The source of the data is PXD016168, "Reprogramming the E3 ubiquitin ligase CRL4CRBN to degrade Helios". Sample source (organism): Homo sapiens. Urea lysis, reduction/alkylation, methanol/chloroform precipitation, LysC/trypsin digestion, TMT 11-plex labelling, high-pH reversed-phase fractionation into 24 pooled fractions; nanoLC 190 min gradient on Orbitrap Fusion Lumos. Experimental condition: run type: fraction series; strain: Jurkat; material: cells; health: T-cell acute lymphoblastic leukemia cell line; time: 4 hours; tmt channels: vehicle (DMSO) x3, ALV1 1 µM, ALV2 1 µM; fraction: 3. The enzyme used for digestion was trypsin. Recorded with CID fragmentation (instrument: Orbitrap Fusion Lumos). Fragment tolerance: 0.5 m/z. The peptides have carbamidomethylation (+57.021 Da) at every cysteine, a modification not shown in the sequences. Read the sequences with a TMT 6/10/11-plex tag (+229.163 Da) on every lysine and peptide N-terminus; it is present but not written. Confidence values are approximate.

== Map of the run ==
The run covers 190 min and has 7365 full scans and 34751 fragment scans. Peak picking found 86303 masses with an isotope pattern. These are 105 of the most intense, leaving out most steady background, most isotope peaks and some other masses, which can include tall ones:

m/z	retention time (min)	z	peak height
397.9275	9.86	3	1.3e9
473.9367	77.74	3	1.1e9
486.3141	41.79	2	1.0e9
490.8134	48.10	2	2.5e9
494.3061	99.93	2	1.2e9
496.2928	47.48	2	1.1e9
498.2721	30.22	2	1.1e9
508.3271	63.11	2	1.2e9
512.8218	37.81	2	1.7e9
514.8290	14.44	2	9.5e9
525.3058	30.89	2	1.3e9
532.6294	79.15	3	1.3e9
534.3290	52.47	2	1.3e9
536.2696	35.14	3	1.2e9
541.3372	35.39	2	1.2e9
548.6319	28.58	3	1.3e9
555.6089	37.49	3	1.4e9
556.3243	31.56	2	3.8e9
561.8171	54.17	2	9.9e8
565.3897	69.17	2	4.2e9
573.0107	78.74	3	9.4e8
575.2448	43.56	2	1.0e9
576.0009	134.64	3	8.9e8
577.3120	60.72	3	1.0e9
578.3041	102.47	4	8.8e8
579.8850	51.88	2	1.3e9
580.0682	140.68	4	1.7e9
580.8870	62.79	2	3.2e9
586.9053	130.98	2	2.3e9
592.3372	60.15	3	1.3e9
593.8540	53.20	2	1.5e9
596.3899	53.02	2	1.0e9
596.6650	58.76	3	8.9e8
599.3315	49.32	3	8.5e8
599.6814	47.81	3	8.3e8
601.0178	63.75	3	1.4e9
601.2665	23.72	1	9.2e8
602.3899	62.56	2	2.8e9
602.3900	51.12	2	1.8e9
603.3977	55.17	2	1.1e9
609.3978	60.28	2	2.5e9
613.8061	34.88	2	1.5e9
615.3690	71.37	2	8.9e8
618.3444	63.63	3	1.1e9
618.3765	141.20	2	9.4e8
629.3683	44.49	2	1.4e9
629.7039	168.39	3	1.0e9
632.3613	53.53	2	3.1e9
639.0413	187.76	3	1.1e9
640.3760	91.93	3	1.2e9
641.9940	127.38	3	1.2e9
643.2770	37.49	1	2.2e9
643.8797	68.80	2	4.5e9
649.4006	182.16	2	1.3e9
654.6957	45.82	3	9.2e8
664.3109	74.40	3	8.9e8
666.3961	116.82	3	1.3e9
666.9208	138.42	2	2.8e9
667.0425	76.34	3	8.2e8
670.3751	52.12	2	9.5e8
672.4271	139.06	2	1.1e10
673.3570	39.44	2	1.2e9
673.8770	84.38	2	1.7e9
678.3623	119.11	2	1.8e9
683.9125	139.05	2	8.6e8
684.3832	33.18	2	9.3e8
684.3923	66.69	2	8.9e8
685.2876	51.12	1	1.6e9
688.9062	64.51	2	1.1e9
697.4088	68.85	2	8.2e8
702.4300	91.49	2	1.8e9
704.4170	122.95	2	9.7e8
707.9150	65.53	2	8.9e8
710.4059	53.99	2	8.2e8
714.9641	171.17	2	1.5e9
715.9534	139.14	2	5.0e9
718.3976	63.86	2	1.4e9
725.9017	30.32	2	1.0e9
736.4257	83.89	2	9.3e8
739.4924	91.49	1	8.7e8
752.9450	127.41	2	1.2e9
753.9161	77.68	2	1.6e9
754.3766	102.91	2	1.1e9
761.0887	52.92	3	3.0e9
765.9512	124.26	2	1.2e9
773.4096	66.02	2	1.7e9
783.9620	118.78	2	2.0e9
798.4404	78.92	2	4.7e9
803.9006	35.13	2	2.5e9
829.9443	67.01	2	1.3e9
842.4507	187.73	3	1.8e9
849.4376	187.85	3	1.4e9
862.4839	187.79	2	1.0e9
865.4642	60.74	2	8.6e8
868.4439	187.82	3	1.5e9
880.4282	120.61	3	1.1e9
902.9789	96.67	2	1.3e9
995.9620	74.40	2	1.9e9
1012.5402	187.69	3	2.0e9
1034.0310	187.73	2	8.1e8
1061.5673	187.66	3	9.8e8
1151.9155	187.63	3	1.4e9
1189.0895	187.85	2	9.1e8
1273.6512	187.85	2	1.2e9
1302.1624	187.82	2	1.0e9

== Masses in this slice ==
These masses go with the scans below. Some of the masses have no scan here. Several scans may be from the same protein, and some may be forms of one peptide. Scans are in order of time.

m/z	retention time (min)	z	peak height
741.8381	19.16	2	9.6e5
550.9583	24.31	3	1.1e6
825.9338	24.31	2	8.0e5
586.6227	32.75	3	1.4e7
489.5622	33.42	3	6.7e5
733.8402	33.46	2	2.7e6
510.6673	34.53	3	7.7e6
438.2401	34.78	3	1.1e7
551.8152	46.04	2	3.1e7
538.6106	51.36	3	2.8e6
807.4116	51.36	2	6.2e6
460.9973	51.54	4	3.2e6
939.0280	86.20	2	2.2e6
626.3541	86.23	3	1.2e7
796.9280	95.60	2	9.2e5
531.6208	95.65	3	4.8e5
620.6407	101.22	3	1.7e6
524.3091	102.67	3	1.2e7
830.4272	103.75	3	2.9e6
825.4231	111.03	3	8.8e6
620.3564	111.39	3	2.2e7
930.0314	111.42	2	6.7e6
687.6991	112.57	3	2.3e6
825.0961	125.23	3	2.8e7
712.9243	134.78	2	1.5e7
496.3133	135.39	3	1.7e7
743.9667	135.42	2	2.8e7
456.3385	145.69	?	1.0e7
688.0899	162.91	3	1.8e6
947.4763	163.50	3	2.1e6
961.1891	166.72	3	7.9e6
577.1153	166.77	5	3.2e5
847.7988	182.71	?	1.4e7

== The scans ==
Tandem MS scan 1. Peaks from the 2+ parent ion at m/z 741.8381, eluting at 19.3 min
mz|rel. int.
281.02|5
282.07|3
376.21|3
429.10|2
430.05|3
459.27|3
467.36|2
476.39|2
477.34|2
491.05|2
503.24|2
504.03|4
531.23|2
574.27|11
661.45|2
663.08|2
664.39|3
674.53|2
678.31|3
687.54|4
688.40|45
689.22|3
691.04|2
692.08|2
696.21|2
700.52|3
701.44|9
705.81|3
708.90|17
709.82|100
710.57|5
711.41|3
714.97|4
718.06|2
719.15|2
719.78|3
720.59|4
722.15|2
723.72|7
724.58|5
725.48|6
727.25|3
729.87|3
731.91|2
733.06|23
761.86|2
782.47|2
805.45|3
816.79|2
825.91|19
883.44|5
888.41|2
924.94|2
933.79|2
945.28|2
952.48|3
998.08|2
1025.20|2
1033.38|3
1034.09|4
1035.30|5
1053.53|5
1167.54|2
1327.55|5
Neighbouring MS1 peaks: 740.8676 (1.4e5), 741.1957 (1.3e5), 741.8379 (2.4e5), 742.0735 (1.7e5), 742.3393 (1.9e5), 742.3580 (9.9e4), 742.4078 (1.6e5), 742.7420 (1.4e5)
First choice: VM(ox)SQNFTNCH
Reliability: fairly high, 90%
From: Ras GTPase-activating protein-binding protein 1 (G3BP1, Q13283)
Ions assigned: y3 430.05, y4 531.23, y5 678.31, b5 805.45, b6 952.48, b7 1053.53, b8 1167.54, b9 1327.55, p-H2O²⁺ 733.06

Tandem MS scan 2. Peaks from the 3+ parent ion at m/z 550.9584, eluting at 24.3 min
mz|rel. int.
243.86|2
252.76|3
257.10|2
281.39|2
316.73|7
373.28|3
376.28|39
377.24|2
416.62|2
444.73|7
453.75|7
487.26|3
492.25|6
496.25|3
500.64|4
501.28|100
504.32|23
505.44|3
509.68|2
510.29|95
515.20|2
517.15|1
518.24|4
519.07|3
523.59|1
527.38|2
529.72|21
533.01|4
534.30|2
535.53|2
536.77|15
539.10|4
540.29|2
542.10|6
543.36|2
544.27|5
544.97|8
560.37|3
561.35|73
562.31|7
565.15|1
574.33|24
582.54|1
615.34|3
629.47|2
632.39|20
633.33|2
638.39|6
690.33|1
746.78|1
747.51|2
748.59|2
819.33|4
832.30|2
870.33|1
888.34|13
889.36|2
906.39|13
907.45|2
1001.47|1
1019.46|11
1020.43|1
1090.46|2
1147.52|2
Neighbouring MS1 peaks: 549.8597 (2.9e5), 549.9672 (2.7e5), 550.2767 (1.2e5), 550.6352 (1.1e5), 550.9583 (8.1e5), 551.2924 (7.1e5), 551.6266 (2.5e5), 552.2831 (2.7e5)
First choice: SEDEESLAGQK
Reliability: high, 99%
From: Microspherule protein 1 (MCRS1, Q96EZ8)
Ions assigned: y1 376.28, y2 504.32, y2²⁺ 252.76, y3 561.35, y4 632.39, y4²⁺ 316.73, y5²⁺ 373.28, b4 690.33, b5 819.33, b6 906.39, b6²⁺ 453.75, b7 1019.46, b7²⁺ 510.29, b8 1090.46, b9 1147.52, b9²⁺ 574.33, b10²⁺ 638.39, y2-NH3 487.26, y4-NH3 615.34, b6-H2O 888.34, b6-H2O²⁺ 444.73, b7-H2O²⁺ 501.28, b10-H2O²⁺ 629.47, b8-H2O²⁺ or y8-H2O²⁺ 536.77, p-H2O³⁺ 544.97, y1+i 377.24, y2+i 505.44, y3+i 562.31, y4+i 633.33, b6-H2O+i 889.36, b6+i 907.45, b7+i 1020.43

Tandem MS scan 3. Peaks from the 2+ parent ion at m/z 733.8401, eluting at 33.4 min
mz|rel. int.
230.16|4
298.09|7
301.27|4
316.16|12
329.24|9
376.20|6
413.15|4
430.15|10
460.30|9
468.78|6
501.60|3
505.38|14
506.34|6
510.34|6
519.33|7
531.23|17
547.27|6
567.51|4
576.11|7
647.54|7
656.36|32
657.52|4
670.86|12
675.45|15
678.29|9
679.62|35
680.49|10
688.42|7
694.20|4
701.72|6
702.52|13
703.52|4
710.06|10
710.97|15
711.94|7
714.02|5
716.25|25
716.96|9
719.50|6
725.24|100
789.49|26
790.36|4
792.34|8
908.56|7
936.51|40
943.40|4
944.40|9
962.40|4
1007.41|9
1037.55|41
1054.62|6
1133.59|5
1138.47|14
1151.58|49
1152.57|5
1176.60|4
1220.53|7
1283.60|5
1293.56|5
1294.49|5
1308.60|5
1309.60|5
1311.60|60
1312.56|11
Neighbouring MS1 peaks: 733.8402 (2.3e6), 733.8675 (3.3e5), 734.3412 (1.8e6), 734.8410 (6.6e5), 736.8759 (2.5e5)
Against scan 1, this peptide measures about 16.00 Da lighter. Shared peaks include that scan's y3, y4 and y5. Shifted by that mass: that scan's b5 to 789.49, b6 to 936.51, b7 to 1037.55, b8 to 1151.58, b9 to 1311.60.
First choice: VMSQNFTNCH
Reliability: high, 99%
From: Ras GTPase-activating protein-binding protein 1 (G3BP1, Q13283)
Ions assigned: y2 316.16, y3 430.15, y4 531.23, y5 678.29, y6 792.34, y8 1007.41, y9 1138.47, b1 329.24, b2 460.30, b3 547.27, b4 675.45, b5 789.49, b6 936.51, b7 1037.55, b8 1151.58, b9 1311.60, y2-H2O 298.09, y3-NH3 413.15, b8-H2O 1133.59, b9-H2O 1293.56, a1 301.27, a3 519.33, a4 647.54, a6 908.56, a9 1283.60, p-H2O²⁺ 725.24, b5+i 790.36, b8+i 1152.57, b9-H2O+i 1294.49, b9+i 1312.56

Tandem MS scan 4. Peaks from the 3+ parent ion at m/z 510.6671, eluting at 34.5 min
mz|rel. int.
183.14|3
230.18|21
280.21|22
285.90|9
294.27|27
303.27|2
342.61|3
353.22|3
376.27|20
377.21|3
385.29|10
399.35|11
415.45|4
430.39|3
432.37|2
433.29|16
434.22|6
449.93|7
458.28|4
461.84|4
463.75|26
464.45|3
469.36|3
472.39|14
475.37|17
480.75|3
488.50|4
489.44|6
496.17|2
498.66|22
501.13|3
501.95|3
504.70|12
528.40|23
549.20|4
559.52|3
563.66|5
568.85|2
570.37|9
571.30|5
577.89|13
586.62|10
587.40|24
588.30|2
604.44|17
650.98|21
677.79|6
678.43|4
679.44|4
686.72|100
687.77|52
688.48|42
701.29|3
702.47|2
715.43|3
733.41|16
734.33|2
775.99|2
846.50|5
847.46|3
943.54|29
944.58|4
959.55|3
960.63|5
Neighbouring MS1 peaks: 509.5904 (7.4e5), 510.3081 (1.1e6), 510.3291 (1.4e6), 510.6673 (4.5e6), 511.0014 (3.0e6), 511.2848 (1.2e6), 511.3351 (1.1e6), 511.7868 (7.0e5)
First choice: KPIEEVK
Reliability: high, 99%
From: Kinetochore-associated protein 1 (KNTC1, P50748)
Ions assigned: y1 376.27, y2 475.37, y3 604.44, y4 733.41, y5 846.50, y6 943.54, y6²⁺ 472.39, b1 587.40, b1²⁺ 294.27, b3²⁺ 399.35, b5²⁺ 528.40, b6²⁺ 577.89, y2-NH3 458.28, y4-H2O 715.43, a1 559.52, p-H2O³⁺ 504.70, y1+i 377.21, b1+i 588.30, y4+i 734.33, y5+i 847.46, y6+i 944.58

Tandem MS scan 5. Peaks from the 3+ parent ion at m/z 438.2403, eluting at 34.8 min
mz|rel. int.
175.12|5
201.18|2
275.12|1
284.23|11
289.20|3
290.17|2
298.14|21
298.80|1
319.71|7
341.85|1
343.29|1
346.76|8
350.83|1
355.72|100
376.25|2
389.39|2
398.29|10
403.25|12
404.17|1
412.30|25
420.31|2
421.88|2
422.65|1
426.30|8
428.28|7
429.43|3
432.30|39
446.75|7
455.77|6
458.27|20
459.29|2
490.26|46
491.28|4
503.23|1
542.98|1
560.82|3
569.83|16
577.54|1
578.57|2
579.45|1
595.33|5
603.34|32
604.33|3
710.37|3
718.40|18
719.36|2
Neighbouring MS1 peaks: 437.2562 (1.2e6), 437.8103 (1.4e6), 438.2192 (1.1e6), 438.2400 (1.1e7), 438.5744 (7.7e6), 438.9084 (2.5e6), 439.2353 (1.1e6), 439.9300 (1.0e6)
First choice: LDHDLSLDR
Reliability: high, 99%
From: DmX-like protein 2 (DMXL2, Q8TDJ6)
Ions assigned: y1 175.12, y3 403.25, y4 490.26, y5 603.34, y6 718.40, y7²⁺ 428.28, b2 458.27, b3 595.33, b3²⁺ 298.14, b4 710.37, b4²⁺ 355.72, b5²⁺ 412.30, b6²⁺ 455.77, b8²⁺ 569.83, b4-H2O²⁺ 346.76, b6-H2O²⁺ 446.75, b8-H2O²⁺ 560.82, p-H2O³⁺ 432.30, y3+i 404.17, b2+i 459.29, y4+i 491.28, y5+i 604.33, y6+i 719.36

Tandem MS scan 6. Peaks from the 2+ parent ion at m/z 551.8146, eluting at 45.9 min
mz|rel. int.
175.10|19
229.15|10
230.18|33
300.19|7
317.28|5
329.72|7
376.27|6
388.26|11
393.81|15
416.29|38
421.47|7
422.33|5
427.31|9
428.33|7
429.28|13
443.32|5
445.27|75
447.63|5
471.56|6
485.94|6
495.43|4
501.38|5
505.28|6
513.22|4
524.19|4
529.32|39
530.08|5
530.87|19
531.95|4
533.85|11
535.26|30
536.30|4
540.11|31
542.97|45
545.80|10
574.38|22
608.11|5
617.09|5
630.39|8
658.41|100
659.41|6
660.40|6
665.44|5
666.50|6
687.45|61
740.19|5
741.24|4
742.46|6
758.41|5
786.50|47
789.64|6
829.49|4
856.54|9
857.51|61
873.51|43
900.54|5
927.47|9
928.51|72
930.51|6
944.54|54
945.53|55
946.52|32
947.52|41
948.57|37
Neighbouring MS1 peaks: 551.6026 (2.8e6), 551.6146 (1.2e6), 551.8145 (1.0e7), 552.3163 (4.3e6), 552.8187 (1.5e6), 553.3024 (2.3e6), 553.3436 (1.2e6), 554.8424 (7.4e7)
First choice: WLEQAAR
Reliability: high, 99%
From: Kinetochore-associated protein 1 (KNTC1, P50748)
Ions assigned: y1 175.10, y3 317.28, y4 445.27, y5 574.38, y6 687.45, b1 416.29, b2 529.32, b3 658.41, b4 786.50, b5 857.51, b6 928.51, y2-NH3 229.15, y3-NH3 300.19, y4-H2O 427.31, a1 388.26, a2 501.38, a3 630.39, a5 829.49, a6 900.54, p-H2O²⁺ 542.97, b3+i 659.41

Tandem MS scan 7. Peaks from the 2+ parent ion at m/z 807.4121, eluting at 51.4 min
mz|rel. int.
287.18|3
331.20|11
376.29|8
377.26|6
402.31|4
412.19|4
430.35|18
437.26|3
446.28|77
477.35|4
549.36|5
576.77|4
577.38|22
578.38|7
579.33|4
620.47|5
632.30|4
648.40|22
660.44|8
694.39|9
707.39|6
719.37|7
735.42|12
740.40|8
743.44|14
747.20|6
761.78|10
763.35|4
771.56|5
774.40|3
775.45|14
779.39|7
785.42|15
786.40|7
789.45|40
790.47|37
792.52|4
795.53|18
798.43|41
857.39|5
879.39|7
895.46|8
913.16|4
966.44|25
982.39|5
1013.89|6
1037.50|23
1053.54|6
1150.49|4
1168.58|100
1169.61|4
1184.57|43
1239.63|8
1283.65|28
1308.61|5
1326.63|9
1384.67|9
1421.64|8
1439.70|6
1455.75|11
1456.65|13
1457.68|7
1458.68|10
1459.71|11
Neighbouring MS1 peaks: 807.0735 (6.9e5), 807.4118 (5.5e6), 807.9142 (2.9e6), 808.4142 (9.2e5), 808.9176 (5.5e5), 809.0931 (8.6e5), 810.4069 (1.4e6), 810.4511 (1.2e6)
First choice: TVFASCSADASIR
Reliability: high, 99%
From: Glutamate-rich WD repeat-containing protein 1 (GRWD1, Q9BQ67)
Ions assigned: y4 446.28, y6 632.30, y7 719.37, y8 879.39, y9 966.44, y10 1037.50, y11 1184.57, y12 1283.65, b1 331.20, b2 430.35, b3 577.38, b4 648.40, b5 735.42, b6 895.46, b7 982.39, b8 1053.54, b9 1168.58, b10 1239.63, b11 1326.63, b12 1439.70, b2-H2O 412.19, b9-H2O 1150.49, b11-H2O 1308.61, b12-H2O 1421.64, a2 402.31, a3 549.36, a4 620.47, a5 707.39, p-H2O²⁺ 798.43, b3+i 578.38, b9+i 1169.61

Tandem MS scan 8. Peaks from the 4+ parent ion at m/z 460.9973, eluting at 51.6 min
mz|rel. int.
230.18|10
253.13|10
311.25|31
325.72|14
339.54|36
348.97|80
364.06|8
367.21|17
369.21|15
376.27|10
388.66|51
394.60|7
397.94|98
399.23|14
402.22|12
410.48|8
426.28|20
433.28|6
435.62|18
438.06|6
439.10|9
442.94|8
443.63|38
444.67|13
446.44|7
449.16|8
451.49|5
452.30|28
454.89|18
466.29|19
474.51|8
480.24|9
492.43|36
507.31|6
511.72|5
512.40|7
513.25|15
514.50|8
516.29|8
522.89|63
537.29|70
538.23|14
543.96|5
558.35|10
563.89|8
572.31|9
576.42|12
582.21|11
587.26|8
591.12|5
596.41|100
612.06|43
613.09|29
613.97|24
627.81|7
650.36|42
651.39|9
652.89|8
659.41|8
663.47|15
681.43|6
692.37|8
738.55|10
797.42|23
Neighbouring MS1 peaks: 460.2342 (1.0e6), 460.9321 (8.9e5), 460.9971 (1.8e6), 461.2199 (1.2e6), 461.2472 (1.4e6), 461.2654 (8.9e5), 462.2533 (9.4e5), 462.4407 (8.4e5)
First choice: HPDSHQLFIGNLPH
Reliability: high, 99%
From: Ras GTPase-activating protein-binding protein 1 (G3BP1, Q13283)
Ions assigned: y2 253.13, y4 480.24, y5 537.29, y6 650.36, y6²⁺ 325.72, y7 797.42, y7²⁺ 399.23, y13³⁺ 492.43, b1 367.21, b5²⁺ 402.22, b6²⁺ 466.29, b7²⁺ 522.89, b7³⁺ 348.97, b8²⁺ 596.41, b8³⁺ 397.94, b9²⁺ 652.89, b10²⁺ 681.43, b11²⁺ 738.55, y5+i 538.23, y6+i 651.39

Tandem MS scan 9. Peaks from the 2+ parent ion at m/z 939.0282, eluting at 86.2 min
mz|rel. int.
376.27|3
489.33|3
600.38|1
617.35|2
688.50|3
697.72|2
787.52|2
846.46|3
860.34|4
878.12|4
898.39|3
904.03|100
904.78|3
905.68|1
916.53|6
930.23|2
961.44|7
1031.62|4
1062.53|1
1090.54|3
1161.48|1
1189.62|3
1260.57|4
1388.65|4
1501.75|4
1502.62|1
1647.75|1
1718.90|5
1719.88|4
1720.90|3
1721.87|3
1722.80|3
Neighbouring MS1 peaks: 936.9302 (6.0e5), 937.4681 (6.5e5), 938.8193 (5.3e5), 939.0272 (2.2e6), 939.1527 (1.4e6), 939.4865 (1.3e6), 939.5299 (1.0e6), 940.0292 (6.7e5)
First choice: EPFLLSGGDDGALK
Reliability: fairly high, 90%
From: Glutamate-rich WD repeat-containing protein 1 (GRWD1, Q9BQ67)
Ions assigned: y1 376.27, y2 489.33, y4 617.35, y8 961.44, b6 916.53, b10 1260.57, b12 1388.65, y4-NH3 600.38, y9-NH3 1031.62, b6-H2O 898.39, a4 688.50, p-H2O²⁺ 930.23

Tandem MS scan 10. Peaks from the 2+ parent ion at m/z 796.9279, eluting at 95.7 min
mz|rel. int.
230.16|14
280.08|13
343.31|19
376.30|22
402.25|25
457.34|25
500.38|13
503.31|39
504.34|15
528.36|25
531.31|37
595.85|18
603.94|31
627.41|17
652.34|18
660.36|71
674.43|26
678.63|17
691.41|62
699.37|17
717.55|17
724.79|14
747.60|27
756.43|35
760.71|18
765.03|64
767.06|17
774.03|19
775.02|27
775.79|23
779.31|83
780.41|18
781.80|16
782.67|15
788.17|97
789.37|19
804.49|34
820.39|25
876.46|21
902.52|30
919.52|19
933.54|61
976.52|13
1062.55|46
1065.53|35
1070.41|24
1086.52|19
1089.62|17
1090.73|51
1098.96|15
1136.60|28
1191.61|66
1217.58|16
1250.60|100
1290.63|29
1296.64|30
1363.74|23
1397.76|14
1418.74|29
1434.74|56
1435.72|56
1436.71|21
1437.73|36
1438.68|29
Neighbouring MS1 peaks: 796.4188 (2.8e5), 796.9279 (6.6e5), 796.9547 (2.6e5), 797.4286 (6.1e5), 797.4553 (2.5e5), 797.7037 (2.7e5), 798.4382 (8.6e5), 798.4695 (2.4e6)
First choice: INAYIEEEVQR
Reliability: high, 99%
From: Kinesin-like protein KIF16B (KIF16B, Q96L93)
Ions assigned: y3 402.25, y4 531.31, y5 660.36, y6 789.37, y7 902.52, y8 1065.53, y9 1136.60, y10 1250.60, b1 343.31, b2 457.34, b3 528.36, b4 691.41, b5 804.49, b6 933.54, b7 1062.55, b8 1191.61, b9 1290.63, b10 1418.74, b4-NH3 674.43, a3 500.38, p-H2O²⁺ 788.17

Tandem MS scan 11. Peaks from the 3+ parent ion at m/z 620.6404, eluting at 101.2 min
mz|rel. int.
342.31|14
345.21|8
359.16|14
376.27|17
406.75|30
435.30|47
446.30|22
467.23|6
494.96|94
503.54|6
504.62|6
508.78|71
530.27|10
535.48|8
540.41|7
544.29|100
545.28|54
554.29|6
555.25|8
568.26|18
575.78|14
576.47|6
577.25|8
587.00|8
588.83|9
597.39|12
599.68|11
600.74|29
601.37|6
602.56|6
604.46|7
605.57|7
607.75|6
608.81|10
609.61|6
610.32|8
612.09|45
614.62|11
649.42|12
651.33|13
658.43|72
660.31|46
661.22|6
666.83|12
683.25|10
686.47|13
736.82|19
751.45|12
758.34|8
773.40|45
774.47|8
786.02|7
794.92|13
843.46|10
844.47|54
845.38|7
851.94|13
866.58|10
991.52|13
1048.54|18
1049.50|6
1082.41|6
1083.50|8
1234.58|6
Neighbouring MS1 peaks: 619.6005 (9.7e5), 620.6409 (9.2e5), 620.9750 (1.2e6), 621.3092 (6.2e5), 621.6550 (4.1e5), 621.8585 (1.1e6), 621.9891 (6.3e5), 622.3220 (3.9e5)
First choice: AGHMGEGFALDWSPR
Reliability: high, 99%
From: Glutamate-rich WD repeat-containing protein 1 (GRWD1, Q9BQ67)
Ions assigned: y3 359.16, y4 545.28, y5 660.31, y6 773.40, y7 844.47, y8 991.52, y9 1048.54, y11 1234.58, b5²⁺ 342.31, b6²⁺ 406.75, b7²⁺ 435.30, b8²⁺ 508.78, b9²⁺ 544.29, b10²⁺ 600.74, b11²⁺ 658.43, b12²⁺ 751.45, b13²⁺ 794.92, b14²⁺ 843.46, y11-H2O²⁺ 608.81, b9-H2O²⁺ 535.48, b11-H2O²⁺ 649.42, b13-H2O²⁺ 786.02, a3 467.23, b5 or y12²⁺ 683.25, p-H2O³⁺ 614.62, y5+i 661.22, y6+i 774.47, y7+i 845.38, y9+i 1049.50

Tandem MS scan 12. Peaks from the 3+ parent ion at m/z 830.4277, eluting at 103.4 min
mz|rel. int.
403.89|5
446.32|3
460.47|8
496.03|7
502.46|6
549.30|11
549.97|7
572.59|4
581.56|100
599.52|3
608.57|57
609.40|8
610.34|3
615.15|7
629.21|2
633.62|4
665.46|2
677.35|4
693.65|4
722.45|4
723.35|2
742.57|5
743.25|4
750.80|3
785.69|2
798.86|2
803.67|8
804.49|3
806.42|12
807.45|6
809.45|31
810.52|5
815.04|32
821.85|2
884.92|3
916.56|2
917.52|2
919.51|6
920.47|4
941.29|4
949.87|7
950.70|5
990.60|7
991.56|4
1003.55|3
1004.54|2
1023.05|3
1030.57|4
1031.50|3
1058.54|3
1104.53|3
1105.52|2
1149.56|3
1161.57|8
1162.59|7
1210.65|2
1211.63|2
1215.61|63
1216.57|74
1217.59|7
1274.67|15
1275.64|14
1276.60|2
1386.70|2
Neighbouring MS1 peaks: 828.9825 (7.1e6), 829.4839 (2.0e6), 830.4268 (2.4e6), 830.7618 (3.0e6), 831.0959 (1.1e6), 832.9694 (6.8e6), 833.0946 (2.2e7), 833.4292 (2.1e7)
First choice: M(ox)TAQELANGIPDSGHLYASIR
Reliability: high, 99%
From: Presequence protease, mitochondrial (PITRM1, Q5JRX3)
Ions assigned: y4 446.32, y6 722.45, y8 916.56, y9 1003.55, y11 1215.61, y11²⁺ 608.57, b3 549.30, b4 677.35, b5 806.42, b6 919.51, b7 990.60, b8 1104.53, b9 1161.57, b9²⁺ 581.56, b10 1274.67, y6+i 723.35, b5+i 807.45, b6+i 920.47, b7+i 991.56, y9+i 1004.54, b10+i 1275.64

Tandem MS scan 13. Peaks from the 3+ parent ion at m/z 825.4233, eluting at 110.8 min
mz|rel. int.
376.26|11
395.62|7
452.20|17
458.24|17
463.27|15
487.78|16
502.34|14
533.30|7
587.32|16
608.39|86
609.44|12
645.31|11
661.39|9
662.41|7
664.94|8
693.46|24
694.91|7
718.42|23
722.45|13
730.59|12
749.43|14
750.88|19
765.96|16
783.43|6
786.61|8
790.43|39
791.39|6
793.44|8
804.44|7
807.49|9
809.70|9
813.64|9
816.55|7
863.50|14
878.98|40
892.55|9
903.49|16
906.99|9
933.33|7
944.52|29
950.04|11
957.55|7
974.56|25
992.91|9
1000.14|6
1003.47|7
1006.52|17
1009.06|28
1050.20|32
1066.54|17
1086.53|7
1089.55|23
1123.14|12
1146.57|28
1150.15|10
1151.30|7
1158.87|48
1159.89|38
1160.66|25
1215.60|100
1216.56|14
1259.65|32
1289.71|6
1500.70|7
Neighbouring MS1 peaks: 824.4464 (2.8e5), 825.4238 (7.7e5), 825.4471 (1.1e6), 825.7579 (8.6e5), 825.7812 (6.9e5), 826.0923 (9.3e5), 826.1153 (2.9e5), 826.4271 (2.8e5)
Against scan 12, this peptide measures about 15.01 Da lighter. Recurring here: scan 12's y6, y9, y11 and y11²⁺. Moved by the same mass: that scan's b8 to 1089.55, b9 to 1146.57, b10 to 1259.65.
First choice: MTAQELAN(deam)GIPDSGHLYASIR
Reliability: high, 99%
From: Presequence protease, mitochondrial (PITRM1, Q5JRX3)
Ions assigned: y6 722.45, y9 1003.47, y9²⁺ 502.34, y11 1215.60, y11²⁺ 608.39, y12²⁺ 664.94, y13²⁺ 693.46, y14 1500.70, y14²⁺ 750.88, y15²⁺ 786.61, b3 533.30, b4 661.39, b5 790.43, b6 903.49, b7 974.56, b7²⁺ 487.78, b8 1089.55, b9 1146.57, b10 1259.65, b16²⁺ 933.33, b18²⁺ 1050.20, b7-NH3 957.55, b5+i 791.39, y11+i 1216.56

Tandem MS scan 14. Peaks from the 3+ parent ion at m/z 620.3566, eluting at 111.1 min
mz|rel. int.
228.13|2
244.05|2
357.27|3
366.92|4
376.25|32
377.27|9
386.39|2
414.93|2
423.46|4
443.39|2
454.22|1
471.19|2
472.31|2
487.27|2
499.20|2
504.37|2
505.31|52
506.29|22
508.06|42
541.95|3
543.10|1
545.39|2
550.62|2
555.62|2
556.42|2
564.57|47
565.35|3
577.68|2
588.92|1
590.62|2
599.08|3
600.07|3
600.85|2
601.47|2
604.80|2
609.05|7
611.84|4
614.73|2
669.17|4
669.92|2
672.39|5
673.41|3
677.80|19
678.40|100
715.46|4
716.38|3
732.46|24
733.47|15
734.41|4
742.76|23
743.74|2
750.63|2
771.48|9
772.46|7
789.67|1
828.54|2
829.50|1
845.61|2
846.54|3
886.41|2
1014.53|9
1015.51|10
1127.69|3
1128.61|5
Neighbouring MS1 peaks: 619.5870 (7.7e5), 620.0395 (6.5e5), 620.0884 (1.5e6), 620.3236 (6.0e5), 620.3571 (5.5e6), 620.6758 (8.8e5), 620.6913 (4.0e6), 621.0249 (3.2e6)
First choice: EIAEVNEINLEK
Reliability: high, 99%
From: Kinetochore-associated protein 1 (KNTC1, P50748)
Ions assigned: y1 376.25, y2 505.31, y4 732.46, y4²⁺ 366.92, y5²⁺ 423.46, b2 472.31, b4 672.39, b5 771.48, b6²⁺ 443.39, b7 1014.53, b7²⁺ 508.06, b8 1127.69, b8²⁺ 564.57, b10²⁺ 677.80, y2-H2O 487.27, y4-NH3 715.46, b11²⁺ or y11-NH3²⁺ 742.76, y1+i 377.27, y2+i 506.29

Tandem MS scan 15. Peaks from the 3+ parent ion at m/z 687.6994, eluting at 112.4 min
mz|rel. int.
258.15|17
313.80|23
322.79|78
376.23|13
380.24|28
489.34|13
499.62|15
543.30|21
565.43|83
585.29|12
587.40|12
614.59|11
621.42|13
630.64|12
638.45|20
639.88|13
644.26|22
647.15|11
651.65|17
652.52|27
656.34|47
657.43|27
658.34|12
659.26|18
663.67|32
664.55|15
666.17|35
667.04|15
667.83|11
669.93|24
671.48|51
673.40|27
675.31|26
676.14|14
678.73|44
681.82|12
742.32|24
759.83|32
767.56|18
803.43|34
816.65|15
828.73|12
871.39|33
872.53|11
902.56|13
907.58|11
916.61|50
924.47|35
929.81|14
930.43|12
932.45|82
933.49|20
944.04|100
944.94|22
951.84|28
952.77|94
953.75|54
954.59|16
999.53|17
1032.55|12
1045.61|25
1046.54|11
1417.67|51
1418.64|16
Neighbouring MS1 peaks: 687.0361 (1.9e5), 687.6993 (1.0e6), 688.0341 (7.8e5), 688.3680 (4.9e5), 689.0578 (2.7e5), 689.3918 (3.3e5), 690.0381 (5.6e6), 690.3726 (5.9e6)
First choice: PSELFELQEDEALRR
Reliability: high, 99%
From: Kinetochore-associated protein 1 (KNTC1, P50748)
Ions assigned: y4²⁺ 258.15, y5 644.26, y5²⁺ 322.79, y6²⁺ 380.24, y9²⁺ 565.43, y12²⁺ 759.83, b3 543.30, b4 656.34, b5 803.43, b6 932.45, b7 1045.61, b8²⁺ 587.40, b10 1417.67, b14²⁺ 944.04, y6-NH3 742.32, b4-H2O 638.45, p-H2O³⁺ 681.82, b4+i 657.43, b6+i 933.49, b7+i 1046.54, b10+i 1418.64

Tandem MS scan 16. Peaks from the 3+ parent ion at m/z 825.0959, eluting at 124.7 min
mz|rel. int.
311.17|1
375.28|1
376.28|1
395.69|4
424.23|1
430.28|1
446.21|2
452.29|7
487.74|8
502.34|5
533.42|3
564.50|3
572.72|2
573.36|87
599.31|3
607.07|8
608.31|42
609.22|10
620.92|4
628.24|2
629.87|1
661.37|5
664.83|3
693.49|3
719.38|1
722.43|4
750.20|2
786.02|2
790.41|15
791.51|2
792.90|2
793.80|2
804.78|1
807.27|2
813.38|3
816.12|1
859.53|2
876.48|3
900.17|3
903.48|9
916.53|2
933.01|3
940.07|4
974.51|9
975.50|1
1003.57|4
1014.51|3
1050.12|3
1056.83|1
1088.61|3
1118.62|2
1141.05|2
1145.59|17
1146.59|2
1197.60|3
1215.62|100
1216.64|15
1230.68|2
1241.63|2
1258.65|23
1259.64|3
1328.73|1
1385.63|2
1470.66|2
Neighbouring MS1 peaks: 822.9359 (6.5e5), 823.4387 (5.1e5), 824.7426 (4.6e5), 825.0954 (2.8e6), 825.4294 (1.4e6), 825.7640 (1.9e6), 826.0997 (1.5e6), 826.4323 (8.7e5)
Relative to scan 13, this peptide measures about 0.98 Da lighter. The peaks in common include scan 13's b18²⁺, y6, y9, y9²⁺, y11, y11²⁺, y12²⁺ and y13²⁺.
First choice: MTAQELANGIPDSGHLYASIR
Reliability: high, 99%
From: Presequence protease, mitochondrial (PITRM1, Q5JRX3)
Ions assigned: y3 375.28, y4 446.21, y6 722.43, y7 859.53, y8 916.53, y9 1003.57, y9²⁺ 502.34, y10 1118.62, y11 1215.62, y11²⁺ 608.31, y12 1328.73, y12²⁺ 664.83, y13 1385.63, y13²⁺ 693.49, b3 533.42, b4 661.37, b5 790.41, b6 903.48, b7 974.51, b8 1088.61, b9 1145.59, b9²⁺ 573.36, b10 1258.65, b15²⁺ 876.48, b16²⁺ 933.01, b17²⁺ 1014.51, b18²⁺ 1050.12, y11-H2O 1197.60, b10-H2O²⁺ 620.92, b5+i 791.51, b7+i 975.50, b9+i 1146.59, y11+i 1216.64, b10+i 1259.64

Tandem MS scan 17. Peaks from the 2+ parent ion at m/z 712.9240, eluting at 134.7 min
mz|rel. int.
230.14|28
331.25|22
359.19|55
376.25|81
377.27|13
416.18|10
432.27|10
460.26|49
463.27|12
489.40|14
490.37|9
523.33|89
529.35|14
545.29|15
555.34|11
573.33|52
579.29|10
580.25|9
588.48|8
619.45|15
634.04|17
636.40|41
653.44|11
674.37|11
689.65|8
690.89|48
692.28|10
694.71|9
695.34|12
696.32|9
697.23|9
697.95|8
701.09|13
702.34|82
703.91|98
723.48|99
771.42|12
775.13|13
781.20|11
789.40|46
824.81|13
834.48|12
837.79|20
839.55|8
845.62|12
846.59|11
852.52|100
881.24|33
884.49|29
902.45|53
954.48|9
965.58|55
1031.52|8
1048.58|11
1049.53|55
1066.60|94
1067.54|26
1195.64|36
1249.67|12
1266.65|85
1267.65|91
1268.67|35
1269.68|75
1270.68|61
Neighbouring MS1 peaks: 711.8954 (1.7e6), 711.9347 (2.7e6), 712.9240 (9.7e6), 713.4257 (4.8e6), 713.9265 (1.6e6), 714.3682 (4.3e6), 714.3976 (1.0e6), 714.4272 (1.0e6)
First choice: ETIESLFK
Reliability: medium, 80%
Could also be: ETIESIFK, very low, 20%
The sequence fits with Ile and with Leu.
From: Kinetochore-associated protein 1 (KNTC1, P50748) (or a close relative)
Ions assigned under the best match: y1 376.25, y2 523.33, y3 636.40, y4 723.48, y5 852.52, y6 965.58, y7 1066.60, b1 359.19, b2 460.26, b3 573.33, b4 702.34, b5 789.40, b6 902.45, b7 1049.53, y3-NH3 619.45, y5-H2O 834.48, y7-H2O 1048.58, b3-H2O 555.34, b5-H2O 771.42, b6-H2O 884.49, b7-H2O 1031.52, a1 331.25, a2 432.27, a3 545.29, a4 674.37, p-H2O²⁺ 703.91, y1+i 377.27, y7+i 1067.54

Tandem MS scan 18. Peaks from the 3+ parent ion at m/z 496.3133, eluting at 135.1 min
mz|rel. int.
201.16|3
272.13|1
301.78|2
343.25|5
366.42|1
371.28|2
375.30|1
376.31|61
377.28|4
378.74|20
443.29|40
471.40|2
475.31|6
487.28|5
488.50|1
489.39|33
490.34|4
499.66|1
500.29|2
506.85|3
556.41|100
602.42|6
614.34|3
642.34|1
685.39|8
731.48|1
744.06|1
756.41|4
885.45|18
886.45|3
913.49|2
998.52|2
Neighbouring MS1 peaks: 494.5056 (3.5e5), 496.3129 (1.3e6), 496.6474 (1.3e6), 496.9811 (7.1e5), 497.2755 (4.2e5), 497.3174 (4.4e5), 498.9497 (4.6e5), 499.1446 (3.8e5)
First choice: NLIDAEIIK
Reliability: high, 99%
From: Kinetochore-associated protein 1 (KNTC1, P50748)
Ions assigned: y1 376.31, y2 489.39, y3 602.42, y3²⁺ 301.78, y4 731.48, b4 685.39, b4²⁺ 343.25, b5 756.41, b5²⁺ 378.74, b6 885.45, b6²⁺ 443.29, b7 998.52, b8²⁺ 556.41, y2-H2O 471.40, y7-H2O²⁺ 506.85, y1+i 377.28, y2+i 490.34, b6+i 886.45

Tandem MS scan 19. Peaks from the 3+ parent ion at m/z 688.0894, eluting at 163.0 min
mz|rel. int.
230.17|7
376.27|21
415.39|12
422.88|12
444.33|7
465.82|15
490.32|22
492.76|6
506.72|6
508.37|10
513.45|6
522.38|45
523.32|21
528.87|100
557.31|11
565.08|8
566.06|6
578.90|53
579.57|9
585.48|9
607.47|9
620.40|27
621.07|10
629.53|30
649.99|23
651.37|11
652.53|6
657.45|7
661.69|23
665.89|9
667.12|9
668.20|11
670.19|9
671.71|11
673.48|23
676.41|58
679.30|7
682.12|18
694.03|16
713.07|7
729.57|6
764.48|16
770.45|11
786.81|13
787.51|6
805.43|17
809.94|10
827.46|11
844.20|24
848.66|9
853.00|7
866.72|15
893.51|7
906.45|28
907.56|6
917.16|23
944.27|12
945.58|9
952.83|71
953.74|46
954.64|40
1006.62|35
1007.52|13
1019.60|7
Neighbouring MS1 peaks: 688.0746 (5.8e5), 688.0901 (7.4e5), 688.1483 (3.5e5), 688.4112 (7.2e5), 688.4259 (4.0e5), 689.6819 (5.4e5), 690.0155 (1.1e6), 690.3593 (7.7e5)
First choice: KIETLLTEWNK
Reliability: high, 99%
From: DmX-like protein 2 (DMXL2, Q8TDJ6)
Ions assigned: y1 376.27, y2 490.32, y3 676.41, y4 805.43, y5 906.45, y6 1019.60, b3²⁺ 415.39, b4²⁺ 465.82, b5²⁺ 522.38, b6²⁺ 578.90, b7²⁺ 629.53, b8²⁺ 694.03, b10²⁺ 844.20, y10-H2O²⁺ 729.57, b5-H2O²⁺ 513.45, b7-H2O²⁺ 620.40, y5+i 907.56

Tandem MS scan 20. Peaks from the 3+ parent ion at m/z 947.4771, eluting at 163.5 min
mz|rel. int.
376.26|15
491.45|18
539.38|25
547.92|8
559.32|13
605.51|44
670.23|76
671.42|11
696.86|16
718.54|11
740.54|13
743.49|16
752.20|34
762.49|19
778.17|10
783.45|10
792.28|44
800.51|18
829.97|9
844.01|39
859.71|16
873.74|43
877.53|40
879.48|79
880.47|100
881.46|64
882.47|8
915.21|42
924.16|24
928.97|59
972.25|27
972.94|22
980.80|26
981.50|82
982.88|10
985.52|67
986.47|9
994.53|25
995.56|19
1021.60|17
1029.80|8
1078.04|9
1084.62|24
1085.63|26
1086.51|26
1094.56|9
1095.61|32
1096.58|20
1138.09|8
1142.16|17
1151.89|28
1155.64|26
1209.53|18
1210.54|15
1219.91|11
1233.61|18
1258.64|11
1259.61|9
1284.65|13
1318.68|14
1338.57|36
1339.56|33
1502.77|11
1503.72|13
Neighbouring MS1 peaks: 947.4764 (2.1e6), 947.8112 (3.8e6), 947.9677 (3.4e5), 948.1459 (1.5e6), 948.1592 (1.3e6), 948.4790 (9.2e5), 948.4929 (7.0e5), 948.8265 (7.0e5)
First choice: QWGHNELDEPFYTNPIMYK
Reliability: high, 99%
From: 2-oxoadipate dehydrogenase complex component E1 (DHTKD1, Q96HY7)
Ions assigned: y1 376.26, y2 539.38, y4 783.45, y5 880.47, y6 994.53, y7 1095.61, y8 1258.64, y10 1502.77, y10²⁺ 752.20, b6 981.50, b6²⁺ 491.45, b7 1094.56, b7²⁺ 547.92, b8 1209.53, b8²⁺ 605.51, b9 1338.57, b10²⁺ 718.54, b11²⁺ 792.28, b13²⁺ 924.16, b14²⁺ 980.80, b15²⁺ 1029.80, b17²⁺ 1151.89, y3 or b9²⁺ 670.23, b12²⁺ or y12²⁺ 873.74, y5+i 881.46, y6+i 995.56, y7+i 1096.58, b8+i 1210.54, y8+i 1259.61, b9+i 1339.56

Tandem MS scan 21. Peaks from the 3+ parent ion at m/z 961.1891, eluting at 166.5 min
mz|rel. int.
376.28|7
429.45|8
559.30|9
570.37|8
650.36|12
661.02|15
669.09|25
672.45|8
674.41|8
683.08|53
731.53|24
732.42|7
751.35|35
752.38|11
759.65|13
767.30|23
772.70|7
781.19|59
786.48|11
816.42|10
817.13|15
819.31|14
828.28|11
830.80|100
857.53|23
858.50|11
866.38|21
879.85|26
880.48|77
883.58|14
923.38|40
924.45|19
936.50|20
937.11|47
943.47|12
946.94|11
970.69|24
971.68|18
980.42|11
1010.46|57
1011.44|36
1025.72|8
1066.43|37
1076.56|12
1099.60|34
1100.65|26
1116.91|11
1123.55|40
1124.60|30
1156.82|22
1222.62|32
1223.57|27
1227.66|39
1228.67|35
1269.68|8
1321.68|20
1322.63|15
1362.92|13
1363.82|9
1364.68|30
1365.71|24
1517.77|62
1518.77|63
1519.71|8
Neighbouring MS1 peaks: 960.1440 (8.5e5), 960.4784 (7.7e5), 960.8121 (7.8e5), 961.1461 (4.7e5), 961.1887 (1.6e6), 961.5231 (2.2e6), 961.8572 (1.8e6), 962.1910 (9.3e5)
First choice: DTILNAIEQHPVVVISGDTGCGK
Reliability: high, 99%
From: ATP-dependent RNA helicase DHX30 (DHX30, Q7L2E3)
Ions assigned: y1 376.28, y4 650.36, y5 751.35, y6 866.38, y7 923.38, y8 1010.46, y9 1123.55, y10 1222.62, y11 1321.68, y13 1517.77, y13²⁺ 759.65, y14²⁺ 828.28, y22²⁺ 1269.68, b3 559.30, b4 672.45, b5 786.48, b6 857.53, b6²⁺ 429.45, b7 970.69, b8 1099.60, b9 1227.66, b10 1364.68, b10²⁺ 683.08, b11²⁺ 731.53, b12²⁺ 781.19, b13²⁺ 830.80, b14²⁺ 880.48, b15²⁺ 936.50, b16²⁺ 980.42, b18²⁺ 1066.43, b19²⁺ 1116.91, b12-NH3²⁺ 772.70, y5+i 752.38, b6+i 858.50, y7+i 924.45, b7+i 971.68, y8+i 1011.44, b8+i 1100.65, y9+i 1124.60, y10+i 1223.57, b9+i 1228.67, y11+i 1322.63, b10+i 1365.71, y13+i 1518.77

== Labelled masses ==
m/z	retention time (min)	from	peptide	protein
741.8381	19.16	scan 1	VM(ox)SQNFTNCH	G3BP1
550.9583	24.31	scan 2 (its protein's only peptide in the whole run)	SEDEESLAGQK	MCRS1 (rests on one peptide)
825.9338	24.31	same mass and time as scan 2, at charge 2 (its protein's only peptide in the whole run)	SEDEESLAGQK	MCRS1 (rests on one peptide)
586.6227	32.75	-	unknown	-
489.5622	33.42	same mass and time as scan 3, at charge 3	VMSQNFTNCH	G3BP1
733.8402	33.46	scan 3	VMSQNFTNCH	G3BP1
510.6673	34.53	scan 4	KPIEEVK	KNTC1
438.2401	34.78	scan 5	LDHDLSLDR	DMXL2
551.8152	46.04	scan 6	WLEQAAR	KNTC1
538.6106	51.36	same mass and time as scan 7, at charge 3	TVFASCSADASIR	GRWD1
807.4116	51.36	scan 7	TVFASCSADASIR	GRWD1
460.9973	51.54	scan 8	HPDSHQLFIGNLPH	G3BP1
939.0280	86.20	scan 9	EPFLLSGGDDGALK	GRWD1
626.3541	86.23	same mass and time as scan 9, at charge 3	EPFLLSGGDDGALK	GRWD1
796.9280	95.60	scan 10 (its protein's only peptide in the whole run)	INAYIEEEVQR	KIF16B (rests on one peptide)
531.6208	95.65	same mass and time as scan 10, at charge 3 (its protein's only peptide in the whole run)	INAYIEEEVQR	KIF16B (rests on one peptide)
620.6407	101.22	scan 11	AGHMGEGFALDWSPR	GRWD1
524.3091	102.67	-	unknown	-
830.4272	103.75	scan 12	M(ox)TAQELANGIPDSGHLYASIR	PITRM1
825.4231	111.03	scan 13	MTAQELAN(deam)GIPDSGHLYASIR	PITRM1
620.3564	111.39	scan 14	EIAEVNEINLEK	KNTC1
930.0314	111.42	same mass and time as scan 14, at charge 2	EIAEVNEINLEK	KNTC1
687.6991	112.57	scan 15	PSELFELQEDEALRR	KNTC1
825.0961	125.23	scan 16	MTAQELANGIPDSGHLYASIR	PITRM1
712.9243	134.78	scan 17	ETIESLFK (I or L uncertain)	KNTC1 (or a close relative)
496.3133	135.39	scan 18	NLIDAEIIK	KNTC1
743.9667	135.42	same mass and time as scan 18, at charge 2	NLIDAEIIK	KNTC1
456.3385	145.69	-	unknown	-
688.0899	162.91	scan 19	KIETLLTEWNK	DMXL2
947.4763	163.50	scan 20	QWGHNELDEPFYTNPIMYK	DHTKD1
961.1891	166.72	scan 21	DTILNAIEQHPVVVISGDTGCGK	DHX30
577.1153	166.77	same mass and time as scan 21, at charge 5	DTILNAIEQHPVVVISGDTGCGK	DHX30
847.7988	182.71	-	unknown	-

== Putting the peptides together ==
- Scans 1, 3 and 8: 2 peptides of Ras GTPase-activating protein-binding protein 1 (G3BP1, Q13283). These scans cover residues 65-74 and 336-349 of its 466 residues.
- Scans 4, 6, 14, 15, 17 and 18: 6 peptides of Kinetochore-associated protein 1 (KNTC1, P50748). These scans cover residues 246-254, 626-632, 1803-1814, 1834-1848 and 1900-1914 of its 2209 residues. 1 of the peptides could also come from a close relative.
- Scans 5 and 19: 2 peptides of DmX-like protein 2 (DMXL2, Q8TDJ6). These scans cover residues 446-454 and 494-504 of its 3036 residues.
- Scans 7, 9 and 11: 3 peptides of Glutamate-rich WD repeat-containing protein 1 (GRWD1, Q9BQ67). These scans cover residues 211-225, 275-287 and 320-333 of its 446 residues.